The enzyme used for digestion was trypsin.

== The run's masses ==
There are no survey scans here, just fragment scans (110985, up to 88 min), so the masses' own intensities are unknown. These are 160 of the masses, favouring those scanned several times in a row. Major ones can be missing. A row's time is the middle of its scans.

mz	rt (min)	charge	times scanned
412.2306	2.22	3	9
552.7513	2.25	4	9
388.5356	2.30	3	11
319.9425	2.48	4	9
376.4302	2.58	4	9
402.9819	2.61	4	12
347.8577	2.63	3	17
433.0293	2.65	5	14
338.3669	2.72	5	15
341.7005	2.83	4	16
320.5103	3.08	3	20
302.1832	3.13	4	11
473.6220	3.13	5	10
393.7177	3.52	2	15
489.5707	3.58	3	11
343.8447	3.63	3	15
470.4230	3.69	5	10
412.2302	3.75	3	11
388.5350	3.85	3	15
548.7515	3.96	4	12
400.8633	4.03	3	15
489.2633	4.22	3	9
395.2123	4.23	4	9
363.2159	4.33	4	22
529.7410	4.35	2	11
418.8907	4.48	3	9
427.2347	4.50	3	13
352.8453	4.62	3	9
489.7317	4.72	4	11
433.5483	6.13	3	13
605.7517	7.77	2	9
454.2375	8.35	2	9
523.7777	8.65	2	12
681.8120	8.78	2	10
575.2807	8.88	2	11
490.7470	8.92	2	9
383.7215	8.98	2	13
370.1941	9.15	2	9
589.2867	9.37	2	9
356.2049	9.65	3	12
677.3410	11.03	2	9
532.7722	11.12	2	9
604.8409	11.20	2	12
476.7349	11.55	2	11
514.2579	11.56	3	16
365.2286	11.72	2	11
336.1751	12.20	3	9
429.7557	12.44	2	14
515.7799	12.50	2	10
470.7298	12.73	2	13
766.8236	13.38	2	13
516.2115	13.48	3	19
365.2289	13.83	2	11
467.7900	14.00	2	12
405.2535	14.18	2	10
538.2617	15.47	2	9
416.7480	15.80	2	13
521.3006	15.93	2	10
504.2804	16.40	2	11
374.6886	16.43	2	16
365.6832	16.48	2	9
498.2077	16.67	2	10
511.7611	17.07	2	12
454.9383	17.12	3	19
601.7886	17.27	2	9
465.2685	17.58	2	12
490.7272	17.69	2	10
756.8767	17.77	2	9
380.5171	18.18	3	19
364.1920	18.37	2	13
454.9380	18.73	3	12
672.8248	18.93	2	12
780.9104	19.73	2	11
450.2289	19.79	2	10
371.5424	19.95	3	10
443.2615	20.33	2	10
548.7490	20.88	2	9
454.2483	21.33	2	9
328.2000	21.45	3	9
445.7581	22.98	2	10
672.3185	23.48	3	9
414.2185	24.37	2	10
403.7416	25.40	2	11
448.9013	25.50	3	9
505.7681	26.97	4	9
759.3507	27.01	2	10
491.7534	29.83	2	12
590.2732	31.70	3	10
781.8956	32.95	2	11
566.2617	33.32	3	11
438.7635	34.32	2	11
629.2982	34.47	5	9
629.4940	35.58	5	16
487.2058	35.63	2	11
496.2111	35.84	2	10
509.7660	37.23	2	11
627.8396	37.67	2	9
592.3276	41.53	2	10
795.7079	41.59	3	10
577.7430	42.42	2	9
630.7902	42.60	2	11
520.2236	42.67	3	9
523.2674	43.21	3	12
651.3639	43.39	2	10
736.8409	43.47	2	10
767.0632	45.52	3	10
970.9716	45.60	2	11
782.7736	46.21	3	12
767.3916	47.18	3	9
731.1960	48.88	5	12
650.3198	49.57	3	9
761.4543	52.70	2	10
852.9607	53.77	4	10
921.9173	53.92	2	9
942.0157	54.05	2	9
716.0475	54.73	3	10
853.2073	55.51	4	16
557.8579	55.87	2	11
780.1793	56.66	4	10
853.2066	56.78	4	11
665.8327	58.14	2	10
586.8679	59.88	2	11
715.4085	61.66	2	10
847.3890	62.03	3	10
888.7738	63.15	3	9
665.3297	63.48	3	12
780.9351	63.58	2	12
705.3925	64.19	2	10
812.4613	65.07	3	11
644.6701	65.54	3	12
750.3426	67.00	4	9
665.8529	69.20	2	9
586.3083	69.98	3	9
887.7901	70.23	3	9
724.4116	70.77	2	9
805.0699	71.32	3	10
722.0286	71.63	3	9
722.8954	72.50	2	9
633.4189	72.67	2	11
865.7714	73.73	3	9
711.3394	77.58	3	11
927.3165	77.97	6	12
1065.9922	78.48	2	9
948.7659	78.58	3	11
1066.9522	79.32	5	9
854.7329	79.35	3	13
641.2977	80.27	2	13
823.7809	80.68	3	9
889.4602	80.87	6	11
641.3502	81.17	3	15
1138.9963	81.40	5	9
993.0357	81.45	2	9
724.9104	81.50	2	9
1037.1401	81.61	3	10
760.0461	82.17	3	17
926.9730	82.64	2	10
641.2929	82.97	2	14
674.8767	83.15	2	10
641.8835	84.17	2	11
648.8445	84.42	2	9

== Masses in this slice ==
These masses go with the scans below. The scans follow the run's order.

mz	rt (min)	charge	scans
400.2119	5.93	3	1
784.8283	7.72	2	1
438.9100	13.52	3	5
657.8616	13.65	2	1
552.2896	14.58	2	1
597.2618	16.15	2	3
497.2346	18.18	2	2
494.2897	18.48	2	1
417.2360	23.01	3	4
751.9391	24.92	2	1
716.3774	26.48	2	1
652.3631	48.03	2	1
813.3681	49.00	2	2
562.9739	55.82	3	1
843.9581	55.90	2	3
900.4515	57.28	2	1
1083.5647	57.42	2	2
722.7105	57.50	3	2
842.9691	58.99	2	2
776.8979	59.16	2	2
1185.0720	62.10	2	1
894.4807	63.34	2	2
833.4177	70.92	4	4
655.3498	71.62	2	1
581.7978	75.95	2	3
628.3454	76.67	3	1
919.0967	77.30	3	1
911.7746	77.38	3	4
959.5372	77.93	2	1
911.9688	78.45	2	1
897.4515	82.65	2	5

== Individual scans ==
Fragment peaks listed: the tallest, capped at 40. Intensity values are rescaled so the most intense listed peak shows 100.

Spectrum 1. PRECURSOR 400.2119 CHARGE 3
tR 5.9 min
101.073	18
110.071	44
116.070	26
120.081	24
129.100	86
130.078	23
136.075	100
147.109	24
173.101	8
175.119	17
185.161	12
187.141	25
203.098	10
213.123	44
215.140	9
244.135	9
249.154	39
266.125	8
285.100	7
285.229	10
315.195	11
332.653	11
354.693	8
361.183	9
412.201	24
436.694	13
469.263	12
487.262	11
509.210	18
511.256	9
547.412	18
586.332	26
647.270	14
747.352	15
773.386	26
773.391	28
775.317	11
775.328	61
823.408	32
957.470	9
Peptide candidates: {"YIVN[Deamidated]GAHQPAK": "30%", "something else": "70%"}
Interpreted peaks:
| m/z | ion |
|---|---|
| 110.071 | immonium H |
| 136.075 | immonium Y |
| 266.125 | internal-GAH |
| 354.693 | y7^2 |
| 412.201 | y8^2 |
| 823.408 | y8 |

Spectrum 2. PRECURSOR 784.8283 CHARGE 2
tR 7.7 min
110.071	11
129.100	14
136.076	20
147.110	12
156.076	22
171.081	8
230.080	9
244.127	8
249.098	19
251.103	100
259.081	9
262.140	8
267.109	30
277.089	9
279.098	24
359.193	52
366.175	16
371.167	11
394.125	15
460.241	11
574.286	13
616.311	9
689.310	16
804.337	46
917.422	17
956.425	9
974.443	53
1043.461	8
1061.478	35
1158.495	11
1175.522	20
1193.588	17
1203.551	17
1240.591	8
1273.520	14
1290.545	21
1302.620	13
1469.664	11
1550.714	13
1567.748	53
Peptide candidates: {"DYDNSGLDDNTPDK": "90%"}
Interpreted peaks:
| m/z | ion |
|---|---|
| 136.076 | immonium Y |
| 244.127 | y2-H2O |
| 251.103 | a2 |
| 262.140 | y2 |
| 279.098 | b2 |
| 359.193 | y3 |
| 394.125 | b3 |
| 460.241 | y4 |
| 574.286 | y5 |
| 689.310 | y6 |
| 804.337 | y7 |
| 917.422 | y8 |
| 956.425 | y9-H2O |
| 974.443 | y9 |
| 1043.461 | y10-H2O |
| 1061.478 | y10 |
| 1158.495 | y11-NH3 |
| 1175.522 | y11 |
| 1273.520 | y12-NH3 |
| 1290.545 | y12 |

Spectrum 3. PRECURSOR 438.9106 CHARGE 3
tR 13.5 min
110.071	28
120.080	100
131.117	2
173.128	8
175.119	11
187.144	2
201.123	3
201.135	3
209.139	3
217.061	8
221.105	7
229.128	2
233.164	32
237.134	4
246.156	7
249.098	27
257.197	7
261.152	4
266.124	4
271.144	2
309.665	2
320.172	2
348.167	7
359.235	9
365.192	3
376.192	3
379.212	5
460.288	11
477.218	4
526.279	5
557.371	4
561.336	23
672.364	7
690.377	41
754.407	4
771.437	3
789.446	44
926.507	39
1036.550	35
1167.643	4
Peptide candidates: {"FIQHVETTLAR": "99%"}
Interpreted peaks:
| m/z | ion |
|---|---|
| 110.071 | immonium H |
| 120.080 | immonium F |
| 175.119 | y1 |
| 209.139 | internal-HV-CO |
| 229.128 | y2-NH3 |
| 233.164 | a2 |
| 237.134 | internal-HV |
| 246.156 | y2 |
| 266.124 | internal-QH |
| 365.192 | internal-QHV |
| 379.212 | internal-IQH |
| 460.288 | y4 |
| 526.279 | b4 |
| 561.336 | y5 |
| 672.364 | y6-H2O |
| 690.377 | y6 |
| 771.437 | y7-H2O |
| 789.446 | y7 |
| 926.507 | y8 |
| 1036.550 | y9-H2O |
| 1167.643 | y10 |

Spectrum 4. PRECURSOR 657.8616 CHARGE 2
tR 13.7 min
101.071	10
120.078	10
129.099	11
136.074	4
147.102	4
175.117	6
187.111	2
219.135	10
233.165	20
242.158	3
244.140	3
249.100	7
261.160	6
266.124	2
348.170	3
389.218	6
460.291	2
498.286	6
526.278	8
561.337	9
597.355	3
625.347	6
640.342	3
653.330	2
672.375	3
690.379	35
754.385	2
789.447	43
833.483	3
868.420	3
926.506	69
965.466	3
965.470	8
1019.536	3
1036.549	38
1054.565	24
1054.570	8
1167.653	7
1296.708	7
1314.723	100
Same neutral mass as scan 3, at another charge and at about the same time. Shared peaks include scan 3's b4, y1, y4, y5, y6, y7, y8 and y10.
Peptide candidates: {"FIQHVETTLAR": "99%"}
Interpreted peaks:
| m/z | ion |
|---|---|
| 101.071 | immonium Q |
| 175.117 | y1 |
| 233.165 | a2 |
| 261.160 | b2 |
| 266.124 | internal-QH |
| 389.218 | b3 |
| 460.291 | y4 |
| 498.286 | a4 |
| 526.278 | b4 |
| 561.337 | y5 |
| 597.355 | a5 |
| 625.347 | b5 |
| 690.379 | y6 |
| 754.385 | b6 |
| 789.447 | y7 |
| 926.506 | y8 |
| 1036.549 | y9-H2O |
| 1054.565 | y9 |
| 1167.653 | y10 |
| 1314.723 | parent |

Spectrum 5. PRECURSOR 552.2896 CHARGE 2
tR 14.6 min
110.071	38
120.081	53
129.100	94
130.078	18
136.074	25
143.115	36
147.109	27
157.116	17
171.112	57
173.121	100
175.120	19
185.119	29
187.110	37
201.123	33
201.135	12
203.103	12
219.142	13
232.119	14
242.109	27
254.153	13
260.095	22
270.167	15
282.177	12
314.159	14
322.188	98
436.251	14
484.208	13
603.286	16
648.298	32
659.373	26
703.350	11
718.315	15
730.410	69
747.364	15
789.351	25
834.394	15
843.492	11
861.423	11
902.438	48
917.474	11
Peptide candidates: {"VAVFQEKDPA": "40%", "something else": "60%"}
Interpreted peaks:
| m/z | ion |
|---|---|
| 120.081 | immonium F |
| 171.112 | b2 |
| 187.110 | y2 |
| 834.394 | y7 |
| 917.474 | b8 |

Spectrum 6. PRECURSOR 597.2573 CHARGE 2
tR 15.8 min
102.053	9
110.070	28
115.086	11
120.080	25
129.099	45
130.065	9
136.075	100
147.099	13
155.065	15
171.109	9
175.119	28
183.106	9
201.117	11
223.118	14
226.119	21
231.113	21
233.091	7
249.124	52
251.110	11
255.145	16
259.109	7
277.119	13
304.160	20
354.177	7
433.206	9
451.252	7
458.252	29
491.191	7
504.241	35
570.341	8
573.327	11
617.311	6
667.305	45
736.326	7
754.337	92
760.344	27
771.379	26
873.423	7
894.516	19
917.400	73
Peptide candidates: {"EFYSYAEER": "99%"}
Interpreted peaks:
| m/z | ion |
|---|---|
| 120.080 | immonium F |
| 136.075 | immonium Y |
| 175.119 | y1 |
| 249.124 | a2 |
| 259.109 | b2-H2O |
| 277.119 | b2 |
| 304.160 | y2 |
| 433.206 | y3 |
| 504.241 | y4 |
| 667.305 | y5 |
| 736.326 | y6-H2O |
| 754.337 | y6 |
| 917.400 | y7 |

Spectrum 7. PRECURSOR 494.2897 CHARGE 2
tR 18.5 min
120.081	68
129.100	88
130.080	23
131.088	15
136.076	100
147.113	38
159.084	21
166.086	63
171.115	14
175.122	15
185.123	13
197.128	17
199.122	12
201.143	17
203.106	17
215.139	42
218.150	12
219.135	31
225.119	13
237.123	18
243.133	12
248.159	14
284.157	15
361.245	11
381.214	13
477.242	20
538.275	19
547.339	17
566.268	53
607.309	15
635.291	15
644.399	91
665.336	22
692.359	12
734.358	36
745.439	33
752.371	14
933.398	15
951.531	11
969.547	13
Peptide candidates: {"ELTPSVITK": "90%"}
Interpreted peaks:
| m/z | ion |
|---|---|
| 147.113 | y1 |
| 215.139 | a2 |
| 225.119 | b2-H2O |
| 243.133 | b2 |
| 248.159 | y2 |
| 361.245 | y3 |
| 547.339 | y5 |
| 644.399 | y6 |
| 745.439 | y7 |

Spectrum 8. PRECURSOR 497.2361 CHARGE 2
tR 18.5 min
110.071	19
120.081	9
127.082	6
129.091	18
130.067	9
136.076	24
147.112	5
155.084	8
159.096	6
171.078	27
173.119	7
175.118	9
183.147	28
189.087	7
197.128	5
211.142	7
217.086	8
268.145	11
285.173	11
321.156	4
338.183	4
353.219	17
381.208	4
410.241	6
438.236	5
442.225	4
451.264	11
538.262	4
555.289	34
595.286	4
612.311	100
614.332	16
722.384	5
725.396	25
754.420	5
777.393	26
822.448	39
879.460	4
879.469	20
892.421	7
Peptide candidates: {"TDYYIYR": "99%"}
Interpreted peaks:
| m/z | ion |
|---|---|
| 136.076 | immonium Y |
| 175.118 | y1 |
| 189.087 | a2 |
| 217.086 | b2 |
| 321.156 | y2-NH3 |
| 338.183 | y2 |
| 451.264 | y3 |
| 614.332 | y4 |
| 777.393 | y5 |
| 892.421 | y6 |

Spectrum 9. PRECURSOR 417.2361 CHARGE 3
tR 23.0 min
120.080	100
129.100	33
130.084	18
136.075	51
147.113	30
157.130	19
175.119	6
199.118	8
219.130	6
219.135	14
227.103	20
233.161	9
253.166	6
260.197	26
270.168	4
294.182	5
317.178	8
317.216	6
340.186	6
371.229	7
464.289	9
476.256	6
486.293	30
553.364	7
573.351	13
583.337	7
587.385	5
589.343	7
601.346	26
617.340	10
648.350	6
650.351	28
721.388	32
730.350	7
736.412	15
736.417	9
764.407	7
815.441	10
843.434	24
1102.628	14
Peptide candidates: {"FLRPSYPELK": "99%"}
Interpreted peaks:
| m/z | ion |
|---|---|
| 120.080 | immonium F |
| 136.075 | immonium Y |
| 147.113 | y1 |
| 227.103 | internal-PE |
| 260.197 | y2 |
| 340.186 | internal-PEL |
| 371.229 | y3-H2O |
| 486.293 | y4 |
| 573.351 | a5 |
| 583.337 | b5-H2O |
| 601.346 | b5 |
| 736.412 | a6 |
| 764.407 | b6 |
| 1102.628 | y9 |

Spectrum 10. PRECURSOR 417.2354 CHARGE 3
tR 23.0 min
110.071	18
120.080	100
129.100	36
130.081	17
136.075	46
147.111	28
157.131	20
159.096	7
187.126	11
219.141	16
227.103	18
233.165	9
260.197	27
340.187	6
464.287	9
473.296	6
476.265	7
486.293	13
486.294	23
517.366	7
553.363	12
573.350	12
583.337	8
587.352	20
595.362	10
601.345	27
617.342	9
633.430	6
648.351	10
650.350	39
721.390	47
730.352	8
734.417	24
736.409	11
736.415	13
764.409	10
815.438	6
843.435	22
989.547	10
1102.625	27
Same precursor as scan 9 and at about the same time. Shared peaks include that scan's b5, b6, y1, y2, y4 and y9.
Peptide candidates: {"FLRPSYPELK": "99%"}
Interpreted peaks:
| m/z | ion |
|---|---|
| 120.080 | immonium F |
| 136.075 | immonium Y |
| 147.111 | y1 |
| 227.103 | internal-PE |
| 233.165 | a2 |
| 260.197 | y2 |
| 340.187 | internal-PEL |
| 486.293 | y4 |
| 573.350 | a5 |
| 583.337 | b5-H2O |
| 601.345 | b5 |
| 736.415 | a6 |
| 764.409 | b6 |
| 989.547 | y8 |
| 1102.625 | y9 |

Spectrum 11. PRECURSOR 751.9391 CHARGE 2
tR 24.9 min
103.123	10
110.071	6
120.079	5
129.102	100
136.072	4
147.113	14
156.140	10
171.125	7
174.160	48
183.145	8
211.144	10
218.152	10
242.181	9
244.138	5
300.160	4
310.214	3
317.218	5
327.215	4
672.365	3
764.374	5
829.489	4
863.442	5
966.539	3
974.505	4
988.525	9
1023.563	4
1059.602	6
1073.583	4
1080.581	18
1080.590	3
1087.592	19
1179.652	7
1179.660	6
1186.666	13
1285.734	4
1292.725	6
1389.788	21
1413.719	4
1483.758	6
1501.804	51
Peptide candidates: {"LPLVGGHEGAGVVVAK": "99%"}
Interpreted peaks:
| m/z | ion |
|---|---|
| 110.071 | immonium H |
| 129.102 | y1-H2O |
| 147.113 | y1 |
| 211.144 | b2 |
| 218.152 | y2 |
| 310.214 | internal-PLV |
| 317.218 | y3 |
| 829.489 | y9 |
| 966.539 | y10 |
| 988.525 | b11 |
| 1023.563 | y11 |
| 1059.602 | a12 |
| 1080.581 | y12 |
| 1087.592 | b12 |
| 1179.652 | y13 |
| 1186.666 | b13 |
| 1285.734 | b14 |
| 1292.725 | y14 |
| 1389.788 | y15 |

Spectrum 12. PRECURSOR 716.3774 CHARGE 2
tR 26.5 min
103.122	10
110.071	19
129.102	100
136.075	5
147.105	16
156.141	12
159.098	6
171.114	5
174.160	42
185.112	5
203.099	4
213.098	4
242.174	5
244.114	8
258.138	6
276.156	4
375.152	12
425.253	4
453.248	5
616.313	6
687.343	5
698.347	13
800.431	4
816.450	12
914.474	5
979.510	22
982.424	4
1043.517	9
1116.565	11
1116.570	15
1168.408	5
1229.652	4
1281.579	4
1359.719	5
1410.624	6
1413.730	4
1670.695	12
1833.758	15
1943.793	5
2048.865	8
Peptide candidates: {"TTLHYALNELEK": "99%"}
Interpreted peaks:
| m/z | ion |
|---|---|
| 110.071 | immonium H |
| 129.102 | y1-H2O |
| 136.075 | immonium Y |
| 276.156 | y2 |
| 425.253 | a4 |
| 453.248 | b4 |
| 616.313 | b5 |
| 687.343 | b6 |
| 800.431 | b7 |
| 816.450 | y7 |
| 914.474 | b8 |
| 979.510 | y8 |
| 1043.517 | b9 |
| 1116.570 | y9 |
| 1229.652 | y10 |

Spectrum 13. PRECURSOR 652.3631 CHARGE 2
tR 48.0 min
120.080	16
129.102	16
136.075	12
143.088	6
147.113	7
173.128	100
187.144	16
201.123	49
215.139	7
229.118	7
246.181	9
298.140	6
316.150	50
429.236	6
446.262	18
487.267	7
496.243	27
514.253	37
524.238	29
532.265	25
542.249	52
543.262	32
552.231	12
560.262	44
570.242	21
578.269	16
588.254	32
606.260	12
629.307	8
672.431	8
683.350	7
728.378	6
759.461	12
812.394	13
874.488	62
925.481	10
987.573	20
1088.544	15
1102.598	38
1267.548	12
Peptide candidates: no reliable match

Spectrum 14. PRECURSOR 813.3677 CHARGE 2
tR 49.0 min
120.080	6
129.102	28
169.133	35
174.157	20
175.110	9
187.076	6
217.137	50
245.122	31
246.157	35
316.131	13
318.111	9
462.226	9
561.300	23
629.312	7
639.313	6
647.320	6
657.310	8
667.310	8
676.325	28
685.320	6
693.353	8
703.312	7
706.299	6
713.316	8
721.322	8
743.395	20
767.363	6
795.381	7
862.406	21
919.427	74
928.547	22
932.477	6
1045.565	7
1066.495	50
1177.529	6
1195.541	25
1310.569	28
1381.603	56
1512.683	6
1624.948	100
Peptide candidates: {"IMADEFGWDVTDAR": "99%"}
Interpreted peaks:
| m/z | ion |
|---|---|
| 120.080 | immonium F |
| 217.137 | a2 |
| 246.157 | y2 |
| 318.111 | internal-MAD |
| 462.226 | y4 |
| 561.300 | y5 |
| 676.325 | y6 |
| 862.406 | y7 |
| 919.427 | y8 |
| 1066.495 | y9 |
| 1177.529 | y10-H2O |
| 1195.541 | y10 |
| 1310.569 | y11 |
| 1381.603 | y12 |

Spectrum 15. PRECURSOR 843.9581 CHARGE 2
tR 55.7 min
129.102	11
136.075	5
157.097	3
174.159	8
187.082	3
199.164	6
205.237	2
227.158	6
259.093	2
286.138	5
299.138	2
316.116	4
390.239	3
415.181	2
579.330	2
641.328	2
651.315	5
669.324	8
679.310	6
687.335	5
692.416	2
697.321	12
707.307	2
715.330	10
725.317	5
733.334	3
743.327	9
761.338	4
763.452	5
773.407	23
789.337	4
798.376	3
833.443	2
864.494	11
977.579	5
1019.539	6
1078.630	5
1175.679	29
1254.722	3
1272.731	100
Peptide candidates: {"VGEEPPTLTALQYLR": "99%"}
Interpreted peaks:
| m/z | ion |
|---|---|
| 129.102 | a2 |
| 136.075 | immonium Y |
| 157.097 | b2 |
| 259.093 | internal-EE |
| 286.138 | b3 |
| 316.116 | internal-GEE |
| 415.181 | b4 |
| 579.330 | y4 |
| 692.416 | y5 |
| 763.452 | y6 |
| 864.494 | y7 |
| 977.579 | y8 |
| 1078.630 | y9 |
| 1175.679 | y10 |
| 1254.722 | y11-H2O |
| 1272.731 | y11 |

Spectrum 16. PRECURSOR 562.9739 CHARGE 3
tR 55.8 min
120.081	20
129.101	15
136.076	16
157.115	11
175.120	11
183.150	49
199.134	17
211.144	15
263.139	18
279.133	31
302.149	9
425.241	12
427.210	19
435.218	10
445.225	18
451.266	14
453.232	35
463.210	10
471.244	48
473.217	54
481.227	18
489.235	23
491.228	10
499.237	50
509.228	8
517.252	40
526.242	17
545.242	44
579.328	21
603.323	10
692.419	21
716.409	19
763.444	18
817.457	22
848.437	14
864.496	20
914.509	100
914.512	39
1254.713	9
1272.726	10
Same neutral mass as scan 15, at another charge and at about the same time. Recurring here: that scan's y4, y5, y6, y7 and y11.
Peptide candidates: {"VGEEPPTLTALQYLR": "99%"}
Interpreted peaks:
| m/z | ion |
|---|---|
| 129.101 | a2 |
| 136.076 | immonium Y |
| 175.120 | y1 |
| 451.266 | y3 |
| 579.328 | y4 |
| 692.419 | y5 |
| 763.444 | y6 |
| 864.496 | y7 |
| 1254.713 | y11-H2O |
| 1272.726 | y11 |

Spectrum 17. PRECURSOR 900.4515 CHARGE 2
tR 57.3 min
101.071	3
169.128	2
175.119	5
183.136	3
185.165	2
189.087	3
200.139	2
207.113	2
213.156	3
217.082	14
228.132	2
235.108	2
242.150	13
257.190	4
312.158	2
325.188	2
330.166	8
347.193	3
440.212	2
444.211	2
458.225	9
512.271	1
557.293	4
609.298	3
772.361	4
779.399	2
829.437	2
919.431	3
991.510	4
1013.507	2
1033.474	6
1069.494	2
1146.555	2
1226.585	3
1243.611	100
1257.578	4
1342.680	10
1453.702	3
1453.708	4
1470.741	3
Peptide candidates: {"SEIQVPINFYGYVDR": "99%"}
Interpreted peaks:
| m/z | ion |
|---|---|
| 101.071 | immonium Q |
| 175.119 | y1 |
| 189.087 | a2 |
| 200.139 | internal-QV-CO |
| 217.082 | b2 |
| 228.132 | internal-QV |
| 242.150 | internal-IQ |
| 312.158 | b3-H2O |
| 325.188 | internal-QVP |
| 330.166 | b3 |
| 440.212 | b4-H2O |
| 458.225 | b4 |
| 557.293 | b5 |
| 609.298 | y5 |
| 772.361 | y6 |
| 919.431 | y7 |
| 1033.474 | y8 |
| 1146.555 | y9 |
| 1226.585 | y10-NH3 |
| 1243.611 | y10 |
| 1342.680 | y11 |
| 1453.708 | y12-NH3 |
| 1470.741 | y12 |

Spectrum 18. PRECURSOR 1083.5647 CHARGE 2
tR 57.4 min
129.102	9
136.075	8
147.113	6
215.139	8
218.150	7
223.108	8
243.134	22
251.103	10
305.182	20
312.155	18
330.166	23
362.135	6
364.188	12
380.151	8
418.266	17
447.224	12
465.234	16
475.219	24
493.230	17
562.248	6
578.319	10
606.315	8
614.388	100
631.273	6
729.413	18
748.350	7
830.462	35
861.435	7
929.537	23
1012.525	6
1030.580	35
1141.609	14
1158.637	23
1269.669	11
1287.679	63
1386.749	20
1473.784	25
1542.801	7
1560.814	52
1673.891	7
Peptide candidates: {"LESYISSVEQTVTDPVLSAK": "99%"}
Interpreted peaks:
| m/z | ion |
|---|---|
| 129.102 | y1-H2O |
| 136.075 | immonium Y |
| 147.113 | y1 |
| 215.139 | a2 |
| 218.150 | y2 |
| 223.108 | internal-SY-CO |
| 243.134 | b2 |
| 251.103 | internal-SY |
| 305.182 | y3 |
| 312.155 | b3-H2O |
| 330.166 | b3 |
| 364.188 | internal-SYI |
| 418.266 | y4 |
| 465.234 | a4 |
| 475.219 | b4-H2O |
| 493.230 | b4 |
| 578.319 | a5 |
| 606.315 | b5 |
| 614.388 | y6 |
| 729.413 | y7 |
| 830.462 | y8 |
| 861.435 | b8-H2O |
| 929.537 | y9 |
| 1030.580 | y10 |
| 1141.609 | y11-NH3 |
| 1158.637 | y11 |
| 1269.669 | y12-H2O |
| 1287.679 | y12 |
| 1386.749 | y13 |
| 1473.784 | y14 |
| 1542.801 | y15-H2O |
| 1560.814 | y15 |
| 1673.891 | y16 |

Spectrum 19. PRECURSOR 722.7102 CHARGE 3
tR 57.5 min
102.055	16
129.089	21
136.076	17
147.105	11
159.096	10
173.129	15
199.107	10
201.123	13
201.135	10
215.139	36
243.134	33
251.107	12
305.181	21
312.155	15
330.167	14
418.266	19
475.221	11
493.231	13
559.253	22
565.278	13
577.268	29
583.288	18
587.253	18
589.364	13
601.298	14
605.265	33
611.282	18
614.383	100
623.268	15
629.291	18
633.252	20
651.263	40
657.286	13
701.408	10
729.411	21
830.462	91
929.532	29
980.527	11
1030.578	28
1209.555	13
The same neutral mass as scan 18, in a different charge state and at about the same time. Shared peaks include scan 18's b4, y3, y4, y6, y7, y8, y9 and y10.
Peptide candidates: {"LESYISSVEQTVTDPVLSAK": "99%"}
Interpreted peaks:
| m/z | ion |
|---|---|
| 102.055 | immonium E |
| 136.076 | immonium Y |
| 201.123 | y2-NH3 |
| 215.139 | a2 |
| 243.134 | b2 |
| 305.181 | y3 |
| 312.155 | b3-H2O |
| 330.167 | b3 |
| 418.266 | y4 |
| 475.221 | b4-H2O |
| 493.231 | b4 |
| 614.383 | y6 |
| 729.411 | y7 |
| 830.462 | y8 |
| 929.532 | y9 |
| 1030.578 | y10 |

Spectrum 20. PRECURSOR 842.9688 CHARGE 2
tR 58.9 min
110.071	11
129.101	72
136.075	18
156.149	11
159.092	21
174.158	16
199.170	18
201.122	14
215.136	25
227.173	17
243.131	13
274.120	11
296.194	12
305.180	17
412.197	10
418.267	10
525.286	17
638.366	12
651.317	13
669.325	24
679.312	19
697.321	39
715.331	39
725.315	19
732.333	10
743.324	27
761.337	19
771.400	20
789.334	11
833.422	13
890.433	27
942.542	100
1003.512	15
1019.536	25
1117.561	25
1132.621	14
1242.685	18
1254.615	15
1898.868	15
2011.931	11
Peptide candidates: {"ISLESNVPQWLITGK": "90%"}
Interpreted peaks:
| m/z | ion |
|---|---|
| 129.101 | y1-H2O |
| 159.092 | immonium W |
| 201.122 | b2 |
| 296.194 | b3-H2O |
| 305.180 | y3 |
| 412.197 | internal-PQW |
| 418.267 | y4 |
| 525.286 | internal-PQWL |
| 638.366 | internal-PQWLI |
| 942.542 | y8 |
| 1242.685 | y11 |
Likely also present: ELSWIDVEDWHNLGGSEIGTNR, 3+, precursor 843.07. Ions: y9 890.433, y10 1003.512, y11 1117.561, y12 1254.615, y17 1898.868

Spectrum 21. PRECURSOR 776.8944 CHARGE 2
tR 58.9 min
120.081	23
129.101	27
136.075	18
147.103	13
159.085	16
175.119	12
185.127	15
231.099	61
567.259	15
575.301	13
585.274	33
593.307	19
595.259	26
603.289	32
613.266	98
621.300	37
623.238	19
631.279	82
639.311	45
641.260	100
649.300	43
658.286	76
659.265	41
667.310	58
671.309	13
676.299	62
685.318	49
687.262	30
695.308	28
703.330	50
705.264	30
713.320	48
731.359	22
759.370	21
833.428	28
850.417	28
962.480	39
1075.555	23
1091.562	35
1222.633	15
Peptide candidates: {"TGATFLEWAISSNR": "85%", "something else": "15%"}
Interpreted peaks:
| m/z | ion |
|---|---|
| 120.081 | immonium F |
| 175.119 | y1 |
| 603.289 | y10-NH3^2 |
| 833.428 | y7 |
| 962.480 | y8 |
| 1075.555 | y9 |
| 1222.633 | y10 |

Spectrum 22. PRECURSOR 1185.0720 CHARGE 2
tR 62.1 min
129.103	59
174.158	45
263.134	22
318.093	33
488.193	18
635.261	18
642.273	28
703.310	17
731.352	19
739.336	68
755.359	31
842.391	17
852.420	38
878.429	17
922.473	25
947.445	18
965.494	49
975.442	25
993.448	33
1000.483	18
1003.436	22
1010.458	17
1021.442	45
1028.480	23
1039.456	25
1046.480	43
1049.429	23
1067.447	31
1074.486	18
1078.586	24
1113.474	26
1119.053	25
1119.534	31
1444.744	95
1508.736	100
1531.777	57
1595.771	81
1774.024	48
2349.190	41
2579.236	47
Peptide candidates: {"SDDVAATLSPAM[Oxidation]DILISSNFER at M+1": "85%", "SDDVAATLSP[Oxidation]AMDILISSNFER at M+1": "5%"}
Interpreted peaks for the leading candidate:
| m/z | ion |
|---|---|
| 318.093 | b3 |
| 488.193 | b5 |
| 642.273 | b7-H2O |
| 739.336 | y6 |
| 755.359 | b8-H2O |
| 842.391 | b9-H2O |
| 852.420 | y7 |
| 965.494 | y8 |
| 1028.480 | b11 |
| 1078.586 | y9 |
| 1444.744 | y13-CH4SO |
| 1508.736 | y13 |
| 1531.777 | y14-CH4SO |
| 1595.771 | y14 |

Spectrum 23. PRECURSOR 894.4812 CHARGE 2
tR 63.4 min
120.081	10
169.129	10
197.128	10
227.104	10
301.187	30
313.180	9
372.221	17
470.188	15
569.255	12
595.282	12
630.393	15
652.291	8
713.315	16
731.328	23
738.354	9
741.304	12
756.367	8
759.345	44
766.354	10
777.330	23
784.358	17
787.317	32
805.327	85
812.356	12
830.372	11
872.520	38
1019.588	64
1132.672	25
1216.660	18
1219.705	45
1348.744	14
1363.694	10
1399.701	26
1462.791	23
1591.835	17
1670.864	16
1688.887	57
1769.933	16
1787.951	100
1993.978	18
Peptide candidates: {"VPENESLFLETLQLR": "99%"}
Interpreted peaks:
| m/z | ion |
|---|---|
| 120.081 | immonium F |
| 197.128 | b2 |
| 470.188 | internal-PENE |
| 569.255 | b5 |
| 630.393 | y5 |
| 872.520 | y7 |
| 1019.588 | y8 |
| 1132.672 | y9 |
| 1219.705 | y10 |
| 1348.744 | y11 |
| 1462.791 | y12 |
| 1591.835 | y13 |
| 1670.864 | y14-H2O |
| 1688.887 | y14 |
| 1787.951 | parent |

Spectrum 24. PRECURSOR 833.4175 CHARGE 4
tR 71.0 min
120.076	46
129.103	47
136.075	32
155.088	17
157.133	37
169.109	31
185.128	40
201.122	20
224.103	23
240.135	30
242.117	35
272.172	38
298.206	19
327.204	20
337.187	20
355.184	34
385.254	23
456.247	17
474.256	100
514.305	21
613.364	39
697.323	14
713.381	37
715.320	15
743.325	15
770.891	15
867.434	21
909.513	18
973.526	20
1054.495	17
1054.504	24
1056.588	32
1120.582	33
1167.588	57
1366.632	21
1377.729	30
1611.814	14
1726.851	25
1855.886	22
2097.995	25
Peptide candidates: {"DGKPVSAFHDIPLYADEANGIFNM[Oxidation]VVEIPR": "90%"}
Interpreted peaks:
| m/z | ion |
|---|---|
| 136.075 | immonium Y |
| 240.135 | b5-H2O^2 |
| 272.172 | y2 |
| 385.254 | y3 |
| 514.305 | y4 |
| 613.364 | y5 |
| 770.891 | b14^2 |
| 909.513 | y8-CH4SO |
| 973.526 | y8 |
| 1054.495 | b10 |
| 1056.588 | y9-CH4SO |
| 1120.582 | y9 |
| 1167.588 | b11 |
| 1377.729 | b13 |
| 1611.814 | b15 |
| 1726.851 | b16 |
| 1855.886 | b17 |
| 2097.995 | b20 |

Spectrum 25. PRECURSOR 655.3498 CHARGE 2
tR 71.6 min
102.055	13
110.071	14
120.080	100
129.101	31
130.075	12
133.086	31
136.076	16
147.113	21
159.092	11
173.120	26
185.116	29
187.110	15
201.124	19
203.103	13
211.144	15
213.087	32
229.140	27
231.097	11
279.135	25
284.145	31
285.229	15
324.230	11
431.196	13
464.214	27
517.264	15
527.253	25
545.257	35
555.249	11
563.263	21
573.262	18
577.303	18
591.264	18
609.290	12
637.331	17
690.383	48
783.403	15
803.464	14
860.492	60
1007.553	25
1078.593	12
Peptide candidates: {"ETAFGILIDMAK at M+1": "99%"}
Interpreted peaks:
| m/z | ion |
|---|---|
| 102.055 | a1 |
| 120.080 | immonium F |
| 129.101 | y1-H2O |
| 147.113 | y1 |
| 201.124 | y2-NH3 |
| 203.103 | a2 |
| 213.087 | b2-H2O |
| 231.097 | b2 |
| 431.196 | b4-H2O |
| 464.214 | y4 |
| 577.303 | y5 |
| 690.383 | y6 |
| 803.464 | y7 |
| 860.492 | y8 |
| 1007.553 | y9 |
| 1078.593 | y10 |

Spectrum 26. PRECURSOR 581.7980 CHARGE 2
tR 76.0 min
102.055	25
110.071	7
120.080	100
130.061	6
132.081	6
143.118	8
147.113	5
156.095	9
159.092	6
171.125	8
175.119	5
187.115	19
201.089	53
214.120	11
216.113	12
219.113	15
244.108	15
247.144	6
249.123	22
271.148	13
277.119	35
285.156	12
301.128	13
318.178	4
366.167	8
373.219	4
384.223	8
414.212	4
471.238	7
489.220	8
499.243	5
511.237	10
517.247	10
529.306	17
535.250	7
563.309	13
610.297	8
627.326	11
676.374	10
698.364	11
Peptide candidates: {"GWGINVAVFEA": "99%"}
Interpreted peaks:
| m/z | ion |
|---|---|
| 102.055 | immonium E |
| 120.080 | immonium F |
| 159.092 | immonium W |
| 201.089 | y2-H2O |
| 214.120 | internal-NV |
| 216.113 | a2 |
| 244.108 | b2 |
| 247.144 | internal-VF |
| 249.123 | internal-FE-CO |
| 277.119 | internal-FE |
| 285.156 | internal-GIN |
| 301.128 | b3 |
| 366.167 | y3 |
| 384.223 | internal-GINV |
| 414.212 | b4 |
| 471.238 | internal-WGIN |
| 511.237 | b5-NH3 |
| 610.297 | b6-NH3 |
| 627.326 | b6 |
| 698.364 | b7 |

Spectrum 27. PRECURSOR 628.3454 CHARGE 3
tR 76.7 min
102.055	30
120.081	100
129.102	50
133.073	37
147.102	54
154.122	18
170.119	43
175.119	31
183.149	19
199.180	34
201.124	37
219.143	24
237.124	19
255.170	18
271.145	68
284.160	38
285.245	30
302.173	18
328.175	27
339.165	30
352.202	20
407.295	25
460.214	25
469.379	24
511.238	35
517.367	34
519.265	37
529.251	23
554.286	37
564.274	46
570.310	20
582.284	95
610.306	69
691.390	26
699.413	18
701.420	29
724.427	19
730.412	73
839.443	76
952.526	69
Peptide candidates: not identified

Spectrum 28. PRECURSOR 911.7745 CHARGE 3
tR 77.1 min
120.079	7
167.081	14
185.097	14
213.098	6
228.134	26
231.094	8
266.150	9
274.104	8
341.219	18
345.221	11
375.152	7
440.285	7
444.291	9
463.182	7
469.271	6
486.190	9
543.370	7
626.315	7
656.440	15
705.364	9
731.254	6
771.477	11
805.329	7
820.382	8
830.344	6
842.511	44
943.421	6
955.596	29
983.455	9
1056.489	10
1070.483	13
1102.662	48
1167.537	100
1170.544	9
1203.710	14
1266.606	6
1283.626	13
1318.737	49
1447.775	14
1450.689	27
Peptide candidates: {"INIVWEDDANLPSVPSYDYFTFK": "99%"}
Interpreted peaks:
| m/z | ion |
|---|---|
| 120.079 | immonium F |
| 228.134 | b2 |
| 341.219 | b3 |
| 440.285 | b4 |
| 463.182 | internal-PSYD |
| 705.364 | y5 |
| 820.382 | y6 |
| 983.455 | y7 |
| 1070.483 | y8 |
| 1167.537 | y9 |
| 1170.544 | b10 |
| 1266.606 | y10 |
| 1283.626 | b11 |
| 1450.689 | y12 |

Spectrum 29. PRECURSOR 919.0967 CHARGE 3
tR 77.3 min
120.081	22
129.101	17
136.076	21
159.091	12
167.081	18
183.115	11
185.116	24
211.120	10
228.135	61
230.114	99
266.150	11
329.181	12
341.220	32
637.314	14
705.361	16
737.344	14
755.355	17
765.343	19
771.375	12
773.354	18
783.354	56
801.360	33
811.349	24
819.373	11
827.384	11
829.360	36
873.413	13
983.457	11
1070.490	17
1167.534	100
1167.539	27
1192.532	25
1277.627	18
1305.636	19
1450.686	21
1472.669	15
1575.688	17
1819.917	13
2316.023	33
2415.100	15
Peptide candidates: {"INIVWEDDANLPSVPSYDYFTFK, carrying a sodium ion in place of a proton (+21.982 Da) at an undetermined site": "40%", "something else": "60%"}
Interpreted peaks:
| m/z | ion |
|---|---|
| 120.081 | immonium F |
| 129.101 | y1-H2O |
| 136.076 | immonium Y |
| 159.091 | immonium W |
| 228.135 | b2 |
| 341.220 | b3 |
| 705.361 | y5 |
| 983.457 | y7 |
| 1070.490 | y8 |
| 1167.534 | y9 |
| 1192.532 | b10 |
| 1450.686 | y12 |
| 1472.669 | b13-NH3 |
| 2316.023 | y19 |
| 2415.100 | y20 |

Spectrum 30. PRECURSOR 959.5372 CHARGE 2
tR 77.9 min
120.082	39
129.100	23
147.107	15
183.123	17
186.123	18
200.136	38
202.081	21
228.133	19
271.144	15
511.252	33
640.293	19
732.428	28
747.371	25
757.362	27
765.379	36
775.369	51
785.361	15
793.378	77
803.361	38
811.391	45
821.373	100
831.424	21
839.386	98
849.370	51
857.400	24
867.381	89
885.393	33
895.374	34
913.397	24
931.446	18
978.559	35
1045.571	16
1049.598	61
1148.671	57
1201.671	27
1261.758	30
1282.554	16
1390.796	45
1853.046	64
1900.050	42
Peptide candidates: {"QVSNVEIVAFVSQIGSIK": "90%"}
Interpreted peaks:
| m/z | ion |
|---|---|
| 120.082 | immonium F |
| 200.136 | a2 |
| 228.133 | b2 |
| 511.252 | b5-NH3 |
| 640.293 | b6-NH3 |
| 732.428 | y7 |
| 978.559 | y9 |
| 1049.598 | y10 |
| 1148.671 | y11 |
| 1261.758 | y12 |
| 1390.796 | y13 |

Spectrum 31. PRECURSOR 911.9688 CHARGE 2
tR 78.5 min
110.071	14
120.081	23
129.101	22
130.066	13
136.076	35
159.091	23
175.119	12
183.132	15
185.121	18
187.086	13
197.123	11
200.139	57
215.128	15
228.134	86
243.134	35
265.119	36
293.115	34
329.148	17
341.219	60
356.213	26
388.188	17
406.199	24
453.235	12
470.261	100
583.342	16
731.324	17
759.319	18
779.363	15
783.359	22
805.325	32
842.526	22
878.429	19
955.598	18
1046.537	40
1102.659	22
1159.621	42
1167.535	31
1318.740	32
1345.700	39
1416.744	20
Peptide candidates: {"EYLAWIDENIESIVK at M+1": "90%"}
Interpreted peaks:
| m/z | ion |
|---|---|
| 136.076 | immonium Y |
| 159.091 | immonium W |
| 265.119 | a2 |
| 293.115 | b2 |
| 388.188 | b3-H2O |
| 406.199 | b3 |
| 1046.537 | y9 |
| 1159.621 | y10 |
| 1345.700 | y11 |
| 1416.744 | y12 |

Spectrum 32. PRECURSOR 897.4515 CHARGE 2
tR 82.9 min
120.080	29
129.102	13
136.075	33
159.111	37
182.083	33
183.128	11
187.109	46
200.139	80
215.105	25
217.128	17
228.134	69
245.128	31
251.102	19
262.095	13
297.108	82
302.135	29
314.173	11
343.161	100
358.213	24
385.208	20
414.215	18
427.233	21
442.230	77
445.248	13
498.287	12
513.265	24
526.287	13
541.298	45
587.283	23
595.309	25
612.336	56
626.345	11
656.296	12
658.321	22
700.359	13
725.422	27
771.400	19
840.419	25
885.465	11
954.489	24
Peptide candidates: {"NIDVVAINDPFISVDY": "99%"}
Interpreted peaks:
| m/z | ion |
|---|---|
| 120.080 | immonium F |
| 136.075 | immonium Y |
| 182.083 | y1 |
| 187.109 | internal-SV |
| 200.139 | a2 |
| 215.105 | internal-DV |
| 228.134 | b2 |
| 245.128 | internal-PF |
| 297.108 | y2 |
| 302.135 | internal-SVD |
| 314.173 | internal-DVV |
| 343.161 | b3 |
| 358.213 | internal-PFI |
| 385.208 | internal-DVVA |
| 442.230 | b4 |
| 445.248 | internal-PFIS |
| 541.298 | b5 |
| 595.309 | b6-NH3 |
| 612.336 | b6 |
| 725.422 | b7 |
| 840.419 | y7 |
| 954.489 | b9 |

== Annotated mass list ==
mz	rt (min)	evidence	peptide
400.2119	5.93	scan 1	YIVN[Deamidated]GAHQPAK (only a guess)
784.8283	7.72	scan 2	DYDNSGLDDNTPDK
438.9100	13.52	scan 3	FIQHVETTLAR
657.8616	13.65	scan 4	FIQHVETTLAR
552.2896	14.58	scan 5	VAVFQEKDPA (only a guess)
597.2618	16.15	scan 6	EFYSYAEER
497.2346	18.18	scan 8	TDYYIYR
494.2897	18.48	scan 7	ELTPSVITK
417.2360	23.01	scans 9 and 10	FLRPSYPELK
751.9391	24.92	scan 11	LPLVGGHEGAGVVVAK
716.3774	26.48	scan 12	TTLHYALNELEK
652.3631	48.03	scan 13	unknown
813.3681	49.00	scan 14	IMADEFGWDVTDAR
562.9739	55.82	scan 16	VGEEPPTLTALQYLR
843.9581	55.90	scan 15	VGEEPPTLTALQYLR
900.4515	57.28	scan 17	SEIQVPINFYGYVDR
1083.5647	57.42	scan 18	LESYISSVEQTVTDPVLSAK
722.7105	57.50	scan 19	LESYISSVEQTVTDPVLSAK
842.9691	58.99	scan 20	ISLESNVPQWLITGK
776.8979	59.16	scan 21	TGATFLEWAISSNR
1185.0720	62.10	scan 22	SDDVAATLSPAM[Oxidation]DILISSNFER at M+1 (site uncertain)
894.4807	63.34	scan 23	VPENESLFLETLQLR
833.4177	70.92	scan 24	DGKPVSAFHDIPLYADEANGIFNM[Oxidation]VVEIPR
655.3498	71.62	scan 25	ETAFGILIDMAK at M+1
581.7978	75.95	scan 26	GWGINVAVFEA
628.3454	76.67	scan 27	unknown
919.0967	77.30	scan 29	INIVWEDDANLPSVPSYDYFTFK with a sodium ion in place of a proton (+21.982 Da) (unlocalised) (only a guess)
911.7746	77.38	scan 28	INIVWEDDANLPSVPSYDYFTFK
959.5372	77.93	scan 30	QVSNVEIVAFVSQIGSIK
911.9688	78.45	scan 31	EYLAWIDENIESIVK at M+1
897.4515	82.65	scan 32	NIDVVAINDPFISVDY